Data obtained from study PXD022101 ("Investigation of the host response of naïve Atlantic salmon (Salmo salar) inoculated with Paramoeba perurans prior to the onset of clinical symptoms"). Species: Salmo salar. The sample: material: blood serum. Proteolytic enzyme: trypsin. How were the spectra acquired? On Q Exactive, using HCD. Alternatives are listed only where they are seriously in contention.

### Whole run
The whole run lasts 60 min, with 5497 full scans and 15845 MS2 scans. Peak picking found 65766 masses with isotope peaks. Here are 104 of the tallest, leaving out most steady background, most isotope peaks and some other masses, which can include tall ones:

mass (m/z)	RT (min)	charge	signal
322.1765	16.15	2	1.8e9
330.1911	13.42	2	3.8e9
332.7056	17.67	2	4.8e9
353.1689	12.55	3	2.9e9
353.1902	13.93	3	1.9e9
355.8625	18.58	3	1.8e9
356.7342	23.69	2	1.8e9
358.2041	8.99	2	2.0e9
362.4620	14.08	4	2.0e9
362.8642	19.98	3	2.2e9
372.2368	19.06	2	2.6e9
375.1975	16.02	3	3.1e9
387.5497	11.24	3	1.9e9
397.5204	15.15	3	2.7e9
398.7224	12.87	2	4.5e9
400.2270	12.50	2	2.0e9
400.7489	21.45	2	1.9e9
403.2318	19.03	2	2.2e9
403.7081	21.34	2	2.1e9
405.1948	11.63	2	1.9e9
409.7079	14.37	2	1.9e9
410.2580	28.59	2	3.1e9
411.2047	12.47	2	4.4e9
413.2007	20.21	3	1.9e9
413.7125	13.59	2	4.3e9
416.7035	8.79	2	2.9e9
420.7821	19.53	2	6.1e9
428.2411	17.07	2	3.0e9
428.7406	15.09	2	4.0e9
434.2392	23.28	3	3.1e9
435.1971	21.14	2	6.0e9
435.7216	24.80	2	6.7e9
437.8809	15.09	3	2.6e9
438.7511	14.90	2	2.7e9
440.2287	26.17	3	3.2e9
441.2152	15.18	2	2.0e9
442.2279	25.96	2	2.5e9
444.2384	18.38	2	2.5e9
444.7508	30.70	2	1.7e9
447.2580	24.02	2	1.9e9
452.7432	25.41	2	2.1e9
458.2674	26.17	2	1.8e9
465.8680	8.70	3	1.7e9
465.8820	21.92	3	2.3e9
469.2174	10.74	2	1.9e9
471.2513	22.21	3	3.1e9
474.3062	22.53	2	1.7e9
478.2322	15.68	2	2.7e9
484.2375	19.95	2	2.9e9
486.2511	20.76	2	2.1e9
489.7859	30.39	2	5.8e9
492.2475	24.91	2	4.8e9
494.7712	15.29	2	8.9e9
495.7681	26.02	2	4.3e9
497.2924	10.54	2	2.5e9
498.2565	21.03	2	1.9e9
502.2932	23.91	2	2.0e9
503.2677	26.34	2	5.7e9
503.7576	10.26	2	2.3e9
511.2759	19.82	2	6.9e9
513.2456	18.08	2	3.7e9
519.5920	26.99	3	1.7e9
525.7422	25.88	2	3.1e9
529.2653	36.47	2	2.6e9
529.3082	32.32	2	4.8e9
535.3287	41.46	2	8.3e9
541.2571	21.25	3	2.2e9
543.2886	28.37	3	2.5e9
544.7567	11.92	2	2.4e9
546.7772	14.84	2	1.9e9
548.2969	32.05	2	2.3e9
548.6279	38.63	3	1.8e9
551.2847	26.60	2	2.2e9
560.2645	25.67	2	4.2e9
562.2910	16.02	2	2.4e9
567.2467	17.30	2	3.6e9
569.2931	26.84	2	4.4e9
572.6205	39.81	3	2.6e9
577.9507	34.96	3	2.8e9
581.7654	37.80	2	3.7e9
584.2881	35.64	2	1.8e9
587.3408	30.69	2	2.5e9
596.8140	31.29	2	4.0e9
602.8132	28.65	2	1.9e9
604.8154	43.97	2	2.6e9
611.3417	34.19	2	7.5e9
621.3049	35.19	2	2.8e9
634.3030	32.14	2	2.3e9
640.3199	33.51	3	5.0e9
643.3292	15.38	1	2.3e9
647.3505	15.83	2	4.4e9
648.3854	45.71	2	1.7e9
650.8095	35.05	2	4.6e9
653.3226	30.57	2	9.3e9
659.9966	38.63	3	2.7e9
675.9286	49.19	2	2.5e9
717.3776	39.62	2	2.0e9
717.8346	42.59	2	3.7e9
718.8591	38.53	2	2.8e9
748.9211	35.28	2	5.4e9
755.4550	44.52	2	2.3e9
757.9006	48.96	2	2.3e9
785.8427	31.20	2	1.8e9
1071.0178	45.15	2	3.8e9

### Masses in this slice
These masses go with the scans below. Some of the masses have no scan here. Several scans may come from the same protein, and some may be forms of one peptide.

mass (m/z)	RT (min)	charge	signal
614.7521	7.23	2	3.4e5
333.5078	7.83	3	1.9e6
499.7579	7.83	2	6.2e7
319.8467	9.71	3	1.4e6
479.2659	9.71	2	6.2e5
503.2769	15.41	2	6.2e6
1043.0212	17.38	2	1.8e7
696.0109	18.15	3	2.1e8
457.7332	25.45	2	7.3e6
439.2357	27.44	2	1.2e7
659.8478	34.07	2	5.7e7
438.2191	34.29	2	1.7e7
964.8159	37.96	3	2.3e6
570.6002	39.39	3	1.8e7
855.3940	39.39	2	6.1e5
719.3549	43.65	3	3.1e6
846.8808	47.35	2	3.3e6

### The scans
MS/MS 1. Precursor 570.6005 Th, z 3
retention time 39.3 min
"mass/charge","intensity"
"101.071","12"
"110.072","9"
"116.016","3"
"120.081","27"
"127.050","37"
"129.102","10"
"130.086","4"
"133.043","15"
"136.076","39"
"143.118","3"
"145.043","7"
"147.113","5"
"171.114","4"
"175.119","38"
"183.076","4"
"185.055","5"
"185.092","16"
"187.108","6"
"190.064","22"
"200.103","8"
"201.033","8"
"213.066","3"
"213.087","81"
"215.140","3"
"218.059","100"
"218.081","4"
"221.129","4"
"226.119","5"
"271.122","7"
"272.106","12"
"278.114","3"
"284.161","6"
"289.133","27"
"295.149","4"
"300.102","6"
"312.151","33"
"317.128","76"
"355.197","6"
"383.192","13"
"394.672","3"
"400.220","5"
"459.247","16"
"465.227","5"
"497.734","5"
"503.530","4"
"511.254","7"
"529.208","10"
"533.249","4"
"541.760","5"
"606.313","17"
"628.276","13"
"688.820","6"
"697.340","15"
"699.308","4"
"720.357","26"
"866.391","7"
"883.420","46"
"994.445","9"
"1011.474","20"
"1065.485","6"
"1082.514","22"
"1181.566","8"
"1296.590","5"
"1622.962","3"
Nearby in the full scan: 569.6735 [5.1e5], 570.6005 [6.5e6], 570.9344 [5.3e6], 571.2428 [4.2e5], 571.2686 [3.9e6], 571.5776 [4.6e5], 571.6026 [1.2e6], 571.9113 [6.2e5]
Assigned peaks: 101.071: immonium Q | 110.072: immonium H | 120.081: immonium F | 133.043: a1 | 136.076: immonium Y | 143.118: int. VA-28 | 171.114: int. VA | 175.119: y1 | 185.092: int. PD-28 | 190.064: a2 | 200.103: int. AQ | 213.087: int. PD | 218.059: b2 | 278.114: int. YN | 289.133: a3 | 295.149: y2-17 | 317.128: b3 | 383.192: int. PDVA | 459.247: y3 | 465.227: y11(3+) | 497.734: y7-17(2+) | 511.254: int. PDVAQ | 529.208: b5 | 533.249: y8-17(2+) | 541.760: y8(2+) | 606.313: y4 | 628.276: b6 | 688.820: y11-17(2+) | 697.340: y11(2+) | 699.308: b7 | 720.357: y5 | 866.391: y6-17 | 883.420: y6 | 994.445: y7-17 | 1011.474: y7 | 1065.485: y8-17 | 1082.514: y8
Top candidate: C[+57.0215]GVPDVAQYNFFHR
Confidence: confident, 99%

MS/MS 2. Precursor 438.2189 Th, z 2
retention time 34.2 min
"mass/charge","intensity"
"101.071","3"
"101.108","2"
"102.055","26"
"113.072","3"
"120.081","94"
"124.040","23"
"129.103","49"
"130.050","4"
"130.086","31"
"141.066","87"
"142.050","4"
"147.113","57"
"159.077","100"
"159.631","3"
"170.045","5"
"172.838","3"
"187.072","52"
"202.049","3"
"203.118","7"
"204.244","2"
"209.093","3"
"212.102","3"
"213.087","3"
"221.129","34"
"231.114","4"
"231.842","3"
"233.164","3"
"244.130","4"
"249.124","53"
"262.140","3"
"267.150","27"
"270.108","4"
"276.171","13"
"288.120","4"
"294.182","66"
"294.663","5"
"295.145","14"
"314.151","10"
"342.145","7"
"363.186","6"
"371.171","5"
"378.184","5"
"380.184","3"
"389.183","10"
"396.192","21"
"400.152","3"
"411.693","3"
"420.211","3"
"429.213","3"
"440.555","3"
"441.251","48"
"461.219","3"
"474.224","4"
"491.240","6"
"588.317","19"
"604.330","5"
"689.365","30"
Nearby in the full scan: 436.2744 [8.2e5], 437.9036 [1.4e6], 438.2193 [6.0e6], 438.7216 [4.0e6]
Assigned peaks: 101.108: immonium K | 102.055: immonium E | 120.081: immonium F | 129.103: y1-18 | 130.086: y1-17 | 147.113: y1 | 159.077: a2 | 187.072: b2 | 221.129: int. TF-28 | 231.114: int. TF-18 | 249.124: int. TF | 267.150: int. FF-28 | 270.108: b3-18 | 276.171: y2-18 | 288.120: b3 | 294.182: y2 | 294.663: y4(2+) | 295.145: int. FF | 378.184: int. TFF-18 | 396.192: int. TFF | 429.213: precursor-18(2+) | 441.251: y3 | 588.317: y4 | 689.365: y5
Top candidate: GETFFFK
Confidence: confident, 99%

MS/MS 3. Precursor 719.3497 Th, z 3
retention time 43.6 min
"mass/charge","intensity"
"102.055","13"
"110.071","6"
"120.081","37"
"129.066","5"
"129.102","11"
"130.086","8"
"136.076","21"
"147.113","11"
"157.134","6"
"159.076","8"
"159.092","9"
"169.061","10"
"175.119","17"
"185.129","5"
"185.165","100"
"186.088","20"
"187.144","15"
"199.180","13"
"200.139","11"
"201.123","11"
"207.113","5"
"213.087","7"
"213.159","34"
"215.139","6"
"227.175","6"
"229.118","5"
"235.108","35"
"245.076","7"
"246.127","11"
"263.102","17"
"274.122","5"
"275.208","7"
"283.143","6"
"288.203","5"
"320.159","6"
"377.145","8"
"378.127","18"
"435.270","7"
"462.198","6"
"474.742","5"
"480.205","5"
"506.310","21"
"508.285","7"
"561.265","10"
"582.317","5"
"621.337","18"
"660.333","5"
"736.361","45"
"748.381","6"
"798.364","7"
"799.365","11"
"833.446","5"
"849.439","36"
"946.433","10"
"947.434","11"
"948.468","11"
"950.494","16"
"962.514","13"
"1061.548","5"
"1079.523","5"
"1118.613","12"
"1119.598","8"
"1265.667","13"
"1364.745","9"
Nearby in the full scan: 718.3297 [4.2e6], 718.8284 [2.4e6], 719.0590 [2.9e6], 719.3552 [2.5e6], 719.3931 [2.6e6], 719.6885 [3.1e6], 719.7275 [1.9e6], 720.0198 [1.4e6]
Assigned peaks: 102.055: immonium E | 110.071: immonium H | 120.081: immonium F | 175.119: y1 | 199.180: a2 | 227.175: b2 | 288.203: y2 | 435.270: y3 | 474.742: b9(2+) | 506.310: y4 | 508.285: b5 | 621.337: y5 | 736.361: y6 | 833.446: b8 | 849.439: y7 | 948.468: b9 | 950.494: y8 | 1079.523: y9
Top candidate: ILGHSPDLDEETIDDAFLR
Confidence: probable, 90%
Another precursor seems to contribute: IVTGTGYVVFGVITTENEKK (3+, m/z 719.06): 147.113: y1 | 213.159: b2 | 275.208: y2 | 748.381: y6 | 962.514: y8 | 1265.667: y11 | 1364.745: y12

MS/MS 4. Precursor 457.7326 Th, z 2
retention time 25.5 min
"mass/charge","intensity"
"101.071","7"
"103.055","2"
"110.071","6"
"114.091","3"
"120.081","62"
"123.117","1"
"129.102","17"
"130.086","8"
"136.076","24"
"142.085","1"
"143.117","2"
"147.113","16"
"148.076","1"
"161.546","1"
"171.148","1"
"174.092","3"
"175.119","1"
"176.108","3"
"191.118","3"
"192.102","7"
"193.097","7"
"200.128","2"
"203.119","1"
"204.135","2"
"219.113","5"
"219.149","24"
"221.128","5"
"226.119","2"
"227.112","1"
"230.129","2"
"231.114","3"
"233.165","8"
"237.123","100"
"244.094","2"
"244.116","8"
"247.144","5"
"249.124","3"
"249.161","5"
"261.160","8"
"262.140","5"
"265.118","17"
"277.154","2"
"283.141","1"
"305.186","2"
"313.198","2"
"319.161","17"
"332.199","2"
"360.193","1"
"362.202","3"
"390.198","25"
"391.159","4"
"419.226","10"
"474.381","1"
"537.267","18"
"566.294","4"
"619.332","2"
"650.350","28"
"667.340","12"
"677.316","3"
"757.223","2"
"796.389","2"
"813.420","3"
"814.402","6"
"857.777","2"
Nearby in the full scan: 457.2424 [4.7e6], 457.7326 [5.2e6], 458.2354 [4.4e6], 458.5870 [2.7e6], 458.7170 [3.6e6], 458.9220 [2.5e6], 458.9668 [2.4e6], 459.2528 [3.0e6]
Assigned peaks: 120.081: immonium F | 129.102: y1-18 | 130.086: y1-17 | 136.076: immonium Y | 147.113: y1 | 191.118: int. FA-28 | 219.113: int. FA | 233.165: int. LF-28 | 237.123: a2 | 244.094: int. AGD | 249.161: int. YL-28 | 261.160: int. LF | 262.140: y2 | 265.118: b2 | 277.154: int. YL | 319.161: y3 | 332.199: int. LFA | 360.193: b3-18 | 390.198: y4 | 391.159: int. FAGD | 537.267: y5 | 650.350: y6 | 796.389: y7-17 | 813.420: y7
Top candidate: TYLFAGDK
Confidence: confident, 99%

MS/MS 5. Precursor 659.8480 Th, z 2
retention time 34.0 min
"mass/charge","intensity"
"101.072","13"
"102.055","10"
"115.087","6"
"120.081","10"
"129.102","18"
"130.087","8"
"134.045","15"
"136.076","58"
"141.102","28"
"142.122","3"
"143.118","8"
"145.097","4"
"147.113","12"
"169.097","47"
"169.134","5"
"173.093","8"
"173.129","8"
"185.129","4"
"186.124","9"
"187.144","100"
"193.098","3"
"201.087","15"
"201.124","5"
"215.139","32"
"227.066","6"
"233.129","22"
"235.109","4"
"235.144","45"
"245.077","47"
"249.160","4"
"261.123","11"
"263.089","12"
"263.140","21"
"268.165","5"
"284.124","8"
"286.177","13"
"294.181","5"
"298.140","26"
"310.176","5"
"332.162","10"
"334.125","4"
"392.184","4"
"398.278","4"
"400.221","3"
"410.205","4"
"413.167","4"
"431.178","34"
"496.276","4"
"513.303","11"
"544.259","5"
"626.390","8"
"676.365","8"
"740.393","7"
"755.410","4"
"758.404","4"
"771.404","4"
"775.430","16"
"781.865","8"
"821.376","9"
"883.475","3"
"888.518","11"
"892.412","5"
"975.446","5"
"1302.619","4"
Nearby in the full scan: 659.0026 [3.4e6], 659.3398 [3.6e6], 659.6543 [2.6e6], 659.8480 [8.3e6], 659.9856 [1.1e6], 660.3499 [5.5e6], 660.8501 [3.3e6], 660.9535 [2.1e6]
Assigned peaks: 102.055: immonium E | 134.045: y1 | 136.076: immonium Y | 235.144: a2 | 245.077: y2-18 | 263.089: y2 | 263.140: b2 | 298.140: int. PAE | 334.125: y3 | 392.184: int. YLD | 398.278: int. K[+57.0215]VL | 400.221: int. DK[+57.0215]V | 413.167: y4-18 | 431.178: y4 | 513.303: int. LDK[+57.0215]V | 544.259: y5 | 676.365: b5 | 758.404: b6-17 | 775.430: b6 | 888.518: b7
Top candidate: VYLDK[+57.0215]VLPAED
Confidence: likely, 70%
Also possible: something else, unlikely, 30%

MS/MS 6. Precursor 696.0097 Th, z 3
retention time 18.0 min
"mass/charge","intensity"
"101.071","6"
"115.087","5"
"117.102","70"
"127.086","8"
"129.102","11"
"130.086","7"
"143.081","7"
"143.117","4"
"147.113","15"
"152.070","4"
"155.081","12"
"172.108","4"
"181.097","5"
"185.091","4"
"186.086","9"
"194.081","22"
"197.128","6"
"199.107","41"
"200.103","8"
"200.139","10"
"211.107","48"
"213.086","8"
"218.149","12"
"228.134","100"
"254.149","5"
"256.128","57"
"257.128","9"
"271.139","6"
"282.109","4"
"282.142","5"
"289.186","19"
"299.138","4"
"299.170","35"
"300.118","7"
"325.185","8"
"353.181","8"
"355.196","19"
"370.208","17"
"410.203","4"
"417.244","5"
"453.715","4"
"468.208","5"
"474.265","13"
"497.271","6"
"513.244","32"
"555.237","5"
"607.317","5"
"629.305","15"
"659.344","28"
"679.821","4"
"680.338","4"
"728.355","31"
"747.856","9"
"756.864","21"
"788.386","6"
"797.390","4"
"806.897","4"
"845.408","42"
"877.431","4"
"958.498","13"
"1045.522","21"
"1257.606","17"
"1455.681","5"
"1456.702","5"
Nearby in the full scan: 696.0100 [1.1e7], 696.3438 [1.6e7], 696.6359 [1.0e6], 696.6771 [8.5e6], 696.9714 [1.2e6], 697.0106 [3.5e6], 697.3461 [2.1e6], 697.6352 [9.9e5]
Assigned peaks: no assignments
Top candidate: not identified

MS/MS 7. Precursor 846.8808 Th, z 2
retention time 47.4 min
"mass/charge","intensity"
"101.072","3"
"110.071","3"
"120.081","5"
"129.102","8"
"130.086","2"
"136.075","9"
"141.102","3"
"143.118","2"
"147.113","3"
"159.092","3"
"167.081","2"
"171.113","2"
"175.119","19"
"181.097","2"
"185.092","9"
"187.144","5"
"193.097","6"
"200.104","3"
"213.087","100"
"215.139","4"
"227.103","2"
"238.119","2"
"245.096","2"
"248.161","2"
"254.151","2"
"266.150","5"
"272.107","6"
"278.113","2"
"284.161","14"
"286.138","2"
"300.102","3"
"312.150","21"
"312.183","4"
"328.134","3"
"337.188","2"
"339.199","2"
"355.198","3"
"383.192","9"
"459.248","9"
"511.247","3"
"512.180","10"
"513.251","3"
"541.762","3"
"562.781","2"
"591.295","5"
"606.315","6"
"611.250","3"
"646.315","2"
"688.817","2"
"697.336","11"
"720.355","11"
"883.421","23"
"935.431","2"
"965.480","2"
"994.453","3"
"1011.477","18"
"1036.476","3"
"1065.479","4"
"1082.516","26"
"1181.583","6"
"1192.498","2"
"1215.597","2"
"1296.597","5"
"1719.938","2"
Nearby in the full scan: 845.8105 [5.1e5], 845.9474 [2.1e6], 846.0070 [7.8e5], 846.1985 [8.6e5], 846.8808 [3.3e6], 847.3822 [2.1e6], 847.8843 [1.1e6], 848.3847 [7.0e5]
Against scan 1, the neutral mass is about 17.03 Da lighter. The peaks in common include scan 1's y3, y4, y5, y6, y7, y8, y8(2+) and y11(2+). Moved by the same mass: that scan's b3 to 300.102, b5 to 512.180, b6 to 611.250.
Assigned peaks: 101.072: immonium Q | 110.071: immonium H | 120.081: immonium F | 136.075: immonium Y | 143.118: int. VA-28 | 171.113: int. VA | 175.119: y1 | 185.092: int. PD-28 | 200.104: int. AQ | 213.087: int. PD | 254.151: int. GVP | 272.107: a3 | 278.113: int. YN | 286.138: int. DVA | 300.102: b3 | 383.192: int. PDVA | 459.248: y3 | 512.180: b5 | 541.762: y8(2+) | 591.295: y9(2+) | 606.315: y4 | 611.250: b6 | 688.817: y11-17(2+) | 697.336: y11(2+) | 720.355: y5 | 883.421: y6 | 994.453: y7-17 | 1011.477: y7 | 1065.479: y8-17 | 1082.516: y8 | 1181.583: y9 | 1296.597: y10
Top candidate: C[+39.9949]GVPDVAQYNFFHR
Confidence: likely, 70%
Also possible: something else, unlikely, 30%

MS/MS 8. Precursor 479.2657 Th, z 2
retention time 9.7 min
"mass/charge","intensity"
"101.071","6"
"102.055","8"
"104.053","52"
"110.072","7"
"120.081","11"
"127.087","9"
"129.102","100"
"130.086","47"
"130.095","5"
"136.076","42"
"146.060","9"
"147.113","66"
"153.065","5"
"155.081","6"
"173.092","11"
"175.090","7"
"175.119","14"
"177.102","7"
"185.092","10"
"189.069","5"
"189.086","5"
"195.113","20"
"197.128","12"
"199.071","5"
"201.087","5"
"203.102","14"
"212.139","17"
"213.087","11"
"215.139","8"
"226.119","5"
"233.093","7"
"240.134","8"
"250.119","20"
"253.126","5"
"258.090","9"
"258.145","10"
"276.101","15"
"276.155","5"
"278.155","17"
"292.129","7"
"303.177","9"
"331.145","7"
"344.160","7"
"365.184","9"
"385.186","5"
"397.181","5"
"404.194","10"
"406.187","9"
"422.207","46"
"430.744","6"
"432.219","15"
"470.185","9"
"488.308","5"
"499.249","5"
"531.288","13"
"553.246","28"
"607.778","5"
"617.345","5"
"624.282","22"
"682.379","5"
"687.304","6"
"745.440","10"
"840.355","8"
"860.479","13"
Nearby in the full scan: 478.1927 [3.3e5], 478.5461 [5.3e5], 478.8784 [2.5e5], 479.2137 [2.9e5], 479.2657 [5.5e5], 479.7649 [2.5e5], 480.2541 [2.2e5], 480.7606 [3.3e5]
Assigned peaks: 102.055: immonium E | 129.102: y1-18 | 130.086: y1-17 | 147.113: y1 | 185.092: a2 | 213.087: b2 | 258.145: y2-18 | 276.155: y2 | 430.744: y7(2+) | 488.308: y4 | 617.345: y5 | 682.379: b6 | 745.440: y6 | 860.479: y7
Top candidate: PDKELVEK
Confidence: confident, 99%

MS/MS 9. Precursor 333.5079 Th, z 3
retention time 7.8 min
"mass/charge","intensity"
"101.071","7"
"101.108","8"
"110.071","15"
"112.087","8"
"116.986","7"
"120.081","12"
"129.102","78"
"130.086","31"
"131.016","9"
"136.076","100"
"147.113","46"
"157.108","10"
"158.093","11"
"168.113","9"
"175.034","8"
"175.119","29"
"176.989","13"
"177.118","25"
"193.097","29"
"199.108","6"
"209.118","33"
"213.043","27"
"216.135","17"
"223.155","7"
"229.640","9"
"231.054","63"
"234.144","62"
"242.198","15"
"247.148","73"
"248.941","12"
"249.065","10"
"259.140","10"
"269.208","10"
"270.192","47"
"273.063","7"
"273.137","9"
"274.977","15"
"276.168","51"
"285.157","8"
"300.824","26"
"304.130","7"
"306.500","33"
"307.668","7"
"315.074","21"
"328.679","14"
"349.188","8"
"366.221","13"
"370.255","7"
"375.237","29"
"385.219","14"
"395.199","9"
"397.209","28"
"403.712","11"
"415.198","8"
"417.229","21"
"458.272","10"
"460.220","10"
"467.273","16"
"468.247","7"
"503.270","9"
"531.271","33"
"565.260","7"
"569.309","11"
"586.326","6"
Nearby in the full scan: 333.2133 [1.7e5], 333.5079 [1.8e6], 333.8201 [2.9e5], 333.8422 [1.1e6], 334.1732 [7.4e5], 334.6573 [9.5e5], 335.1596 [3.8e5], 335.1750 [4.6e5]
Assigned peaks: 101.108: immonium K | 112.087: immonium R-17 | 129.102: y1-18 | 130.086: y1-17 | 136.076: immonium Y | 147.113: y1 | 199.108: y3(2+) | 209.118: b3(2+) | 216.135: y2-18 | 234.144: y2 | 242.198: a2 | 270.192: b2 | 397.209: y3 | 417.229: b3 | 467.273: b4-64 | 468.247: y4 | 531.271: b4 | 565.260: y5-17
Top candidate: RLM[+15.9949]NAYSK
Confidence: confident, 99%

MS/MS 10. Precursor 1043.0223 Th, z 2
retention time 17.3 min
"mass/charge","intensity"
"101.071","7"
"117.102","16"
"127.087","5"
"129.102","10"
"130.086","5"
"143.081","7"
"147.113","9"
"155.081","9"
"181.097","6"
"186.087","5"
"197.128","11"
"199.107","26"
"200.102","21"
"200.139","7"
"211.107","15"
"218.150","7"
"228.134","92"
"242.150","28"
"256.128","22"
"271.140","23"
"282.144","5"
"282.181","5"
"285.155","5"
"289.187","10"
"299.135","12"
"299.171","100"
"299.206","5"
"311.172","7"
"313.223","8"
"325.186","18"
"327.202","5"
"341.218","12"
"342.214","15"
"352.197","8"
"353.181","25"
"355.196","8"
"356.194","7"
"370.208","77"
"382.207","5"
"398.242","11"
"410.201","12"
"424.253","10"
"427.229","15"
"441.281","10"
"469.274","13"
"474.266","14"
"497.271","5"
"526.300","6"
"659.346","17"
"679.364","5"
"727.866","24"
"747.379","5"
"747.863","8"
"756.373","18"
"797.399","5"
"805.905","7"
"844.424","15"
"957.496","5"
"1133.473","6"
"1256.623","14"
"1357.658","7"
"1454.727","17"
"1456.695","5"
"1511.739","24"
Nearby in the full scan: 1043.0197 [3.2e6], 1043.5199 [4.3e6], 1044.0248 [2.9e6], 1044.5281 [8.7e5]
Assigned peaks: 101.071: immonium Q | 127.087: int. GP-28 | 129.102: y1-18 | 130.086: y1-17 | 143.081: int. AA | 147.113: y1 | 155.081: int. GP | 186.087: int. GQ | 200.102: int. QA | 200.139: a2 | 211.107: b2-17 | 218.150: y2 | 228.134: b2 | 242.150: int. AAV | 271.140: int. QAA | 282.144: b3-17 | 289.187: y3 | 299.171: b3 | 325.186: int. AVGP | 342.214: a4 | 352.197: b4-18 | 353.181: b4-17 | 356.194: int. LGQG | 370.208: b4 | 441.281: a5 | 469.274: b5 | 474.266: y5 | 526.300: b6 | 659.346: y7 | 844.424: y9 | 1256.623: y13-18
Top candidate: VQAAVGPM[+57.0215]TESLGQGQGQAAK
Confidence: unlikely, 35%
Also possible: VQAAVGPMTE[+57.0215]SLGQGQGQAAK, unlikely, 25%; something else, possible, 40%

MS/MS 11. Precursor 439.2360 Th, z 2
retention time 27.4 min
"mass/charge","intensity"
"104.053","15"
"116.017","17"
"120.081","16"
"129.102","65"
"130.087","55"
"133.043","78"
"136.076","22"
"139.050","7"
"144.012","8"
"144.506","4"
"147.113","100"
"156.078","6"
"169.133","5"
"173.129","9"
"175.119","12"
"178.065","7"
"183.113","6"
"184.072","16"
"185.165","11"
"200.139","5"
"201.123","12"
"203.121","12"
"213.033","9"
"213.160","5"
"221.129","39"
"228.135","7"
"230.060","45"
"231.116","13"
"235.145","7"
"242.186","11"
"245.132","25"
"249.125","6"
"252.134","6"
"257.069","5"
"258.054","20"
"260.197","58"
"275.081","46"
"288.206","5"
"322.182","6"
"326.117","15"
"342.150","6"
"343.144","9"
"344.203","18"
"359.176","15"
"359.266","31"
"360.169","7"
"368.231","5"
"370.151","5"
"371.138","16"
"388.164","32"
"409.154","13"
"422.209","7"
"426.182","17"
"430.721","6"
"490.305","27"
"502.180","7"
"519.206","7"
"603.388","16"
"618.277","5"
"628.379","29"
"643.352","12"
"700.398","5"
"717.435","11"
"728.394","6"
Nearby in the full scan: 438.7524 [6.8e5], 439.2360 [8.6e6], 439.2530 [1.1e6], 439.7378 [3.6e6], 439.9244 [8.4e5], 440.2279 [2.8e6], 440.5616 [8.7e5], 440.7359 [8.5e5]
Assigned peaks: 104.053: immonium M | 129.102: y1-18 | 130.087: y1-17 | 133.043: a1 | 147.113: y1 | 185.165: int. VL-28 | 200.139: int. NL-28 | 203.121: int. MV-28 | 213.160: int. VL | 228.135: int. NL | 231.116: int. MV | 242.186: y2-18 | 245.132: int. LM | 257.069: b2-18 | 258.054: b2-17 | 260.197: y2 | 275.081: b2 | 344.203: int. LMV | 359.176: int. NLM | 359.266: y3 | 360.169: a3 | 370.151: b3-18 | 371.138: b3-17 | 388.164: b3 | 430.721: precursor-17(2+) | 490.305: y4 | 502.180: b4-17 | 519.206: b4 | 603.388: y5 | 618.277: b5 | 717.435: y6
Top candidate: C[+57.0215]NLMVLK
Confidence: confident, 99%

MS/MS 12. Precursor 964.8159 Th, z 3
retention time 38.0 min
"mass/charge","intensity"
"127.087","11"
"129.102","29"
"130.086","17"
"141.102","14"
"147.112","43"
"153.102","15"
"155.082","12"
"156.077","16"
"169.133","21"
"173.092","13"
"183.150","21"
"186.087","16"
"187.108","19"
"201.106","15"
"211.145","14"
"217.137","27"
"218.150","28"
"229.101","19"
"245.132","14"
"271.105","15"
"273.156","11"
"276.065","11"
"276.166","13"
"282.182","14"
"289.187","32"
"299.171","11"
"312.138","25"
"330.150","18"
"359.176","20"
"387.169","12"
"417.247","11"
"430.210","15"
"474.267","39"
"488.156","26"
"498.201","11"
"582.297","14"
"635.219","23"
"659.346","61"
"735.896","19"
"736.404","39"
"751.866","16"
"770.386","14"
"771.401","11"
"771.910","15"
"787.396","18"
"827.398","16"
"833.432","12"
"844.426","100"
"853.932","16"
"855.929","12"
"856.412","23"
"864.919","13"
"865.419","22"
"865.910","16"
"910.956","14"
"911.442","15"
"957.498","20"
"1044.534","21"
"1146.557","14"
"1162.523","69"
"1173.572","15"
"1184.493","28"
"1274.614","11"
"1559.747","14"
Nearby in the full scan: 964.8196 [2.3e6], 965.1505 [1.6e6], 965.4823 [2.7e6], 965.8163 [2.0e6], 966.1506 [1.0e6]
Assigned peaks: 127.087: int. GP-28 | 129.102: y1-18 | 130.086: y1-17 | 147.112: y1 | 155.082: int. GP | 186.087: int. NA | 201.106: int. PM-28 | 217.137: a2 | 218.150: y2 | 229.101: int. PM | 245.132: b2 | 273.156: int. SK[+57.0215] | 289.187: y3 | 299.171: int. VQA | 312.138: int. PMT-18 | 330.150: int. PMT | 359.176: b3 | 387.169: int. GPMT | 417.247: y4 | 430.210: b4 | 474.267: y5 | 582.297: b10(2+) | 659.346: y7 | 751.866: y15(2+) | 770.386: y8-17 | 787.396: y8 | 827.398: y9-17 | 844.426: y9 | 856.412: y18-18(2+) | 865.419: b7 | 957.498: y10 | 1044.534: y11 | 1146.557: b10-17 | 1173.572: y12 | 1274.614: y13 | 1559.747: y16
Top candidate: LMNAYSK[+57.0215]VQAAVGPMTESLGQGQGQAAK
Confidence: likely, 70%
Also possible: something else, unlikely, 30%

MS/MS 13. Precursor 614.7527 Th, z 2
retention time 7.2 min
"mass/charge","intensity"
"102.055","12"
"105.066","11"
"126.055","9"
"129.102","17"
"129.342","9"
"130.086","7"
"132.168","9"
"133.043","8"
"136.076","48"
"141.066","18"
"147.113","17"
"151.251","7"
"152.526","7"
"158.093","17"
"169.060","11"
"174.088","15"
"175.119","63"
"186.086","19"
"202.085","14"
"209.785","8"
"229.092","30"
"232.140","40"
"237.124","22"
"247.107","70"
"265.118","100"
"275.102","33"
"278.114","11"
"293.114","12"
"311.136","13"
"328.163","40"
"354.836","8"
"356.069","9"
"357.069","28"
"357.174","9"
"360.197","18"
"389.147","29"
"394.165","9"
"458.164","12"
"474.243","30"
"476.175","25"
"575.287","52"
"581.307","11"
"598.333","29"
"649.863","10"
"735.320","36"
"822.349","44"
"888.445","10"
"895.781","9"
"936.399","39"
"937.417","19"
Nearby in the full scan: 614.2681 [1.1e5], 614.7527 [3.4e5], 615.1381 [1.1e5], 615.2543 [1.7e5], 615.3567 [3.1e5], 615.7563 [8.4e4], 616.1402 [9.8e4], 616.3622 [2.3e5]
Assigned peaks: 102.055: a1 | 133.043: immonium C(cam) | 136.076: immonium Y | 158.093: y1-17 | 175.119: y1 | 186.086: int. QG | 232.140: y2 | 265.118: a2 | 275.102: b2-18 | 278.114: int. YN | 293.114: b2 | 360.197: y3 | 389.147: b3-18 | 474.243: y4 | 476.175: b4-18 | 575.287: y5 | 735.320: y6 | 822.349: y7 | 936.399: y8
Top candidate: EYNSC[+57.0215]TNQGR
Confidence: confident, 99%

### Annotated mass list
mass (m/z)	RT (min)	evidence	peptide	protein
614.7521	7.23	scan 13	EYNSC[+57.0215]TNQGR	72 kDa type IV collagenase (A0A1S3KVU5)
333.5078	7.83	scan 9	RLM[+15.9949]NAYSK	Apolipoprotein A-II (A0A1S3RYP1)
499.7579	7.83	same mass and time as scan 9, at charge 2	RLM[+15.9949]NAYSK	Apolipoprotein A-II (A0A1S3RYP1)
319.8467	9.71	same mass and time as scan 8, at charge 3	PDKELVEK	Apolipoprotein A-II (A0A1S3RYP1)
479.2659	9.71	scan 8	PDKELVEK	Apolipoprotein A-II (A0A1S3RYP1)
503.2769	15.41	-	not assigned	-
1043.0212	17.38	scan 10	VQAAVGPM[+57.0215]TESLGQGQGQAAK (only a guess)	Apolipoprotein A-II (A0A1S3RYP1), if the peptide is right
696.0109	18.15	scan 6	not assigned	-
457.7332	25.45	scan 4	TYLFAGDK	72 kDa type IV collagenase (A0A1S3KVU5)
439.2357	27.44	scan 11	C[+57.0215]NLMVLK	72 kDa type IV collagenase (A0A1S3KVU5)
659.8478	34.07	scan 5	VYLDK[+57.0215]VLPAED (uncertain)	a variant or close relative of Apolipoprotein A-II (A0A1S3RYP1), if the peptide is right
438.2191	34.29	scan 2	GETFFFK	72 kDa type IV collagenase (A0A1S3KVU5)
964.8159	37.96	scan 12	LMNAYSK[+57.0215]VQAAVGPMTESLGQGQGQAAK (uncertain)	Apolipoprotein A-II (A0A1S3RYP1), if the peptide is right
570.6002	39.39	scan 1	C[+57.0215]GVPDVAQYNFFHR	72 kDa type IV collagenase (A0A1S3KVU5)
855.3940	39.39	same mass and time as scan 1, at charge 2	C[+57.0215]GVPDVAQYNFFHR	72 kDa type IV collagenase (A0A1S3KVU5)
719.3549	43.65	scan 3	ILGHSPDLDEETIDDAFLR	72 kDa type IV collagenase (A0A1S3KVU5)
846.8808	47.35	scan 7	C[+39.9949]GVPDVAQYNFFHR (uncertain)	72 kDa type IV collagenase (A0A1S3KVU5), if the peptide is right

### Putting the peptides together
- Scans 1, 2, 3, 4, 11 and 13: 6 peptides of 72 kDa type IV collagenase (LOC106562416, A0A1S3KVU5). These scans cover residues 66-72, 103-116, 129-147, 244-253, 481-487 and 578-585 of its 659 residues. Scan 7 may belong here too.
- Scans 8 and 9: 2 peptides of Apolipoprotein A-II (LOC106605687, A0A1S3RYP1). These scans cover residues 67-74 and 85-92 of its 185 residues. Scans 5, 10 and 12 may belong here too.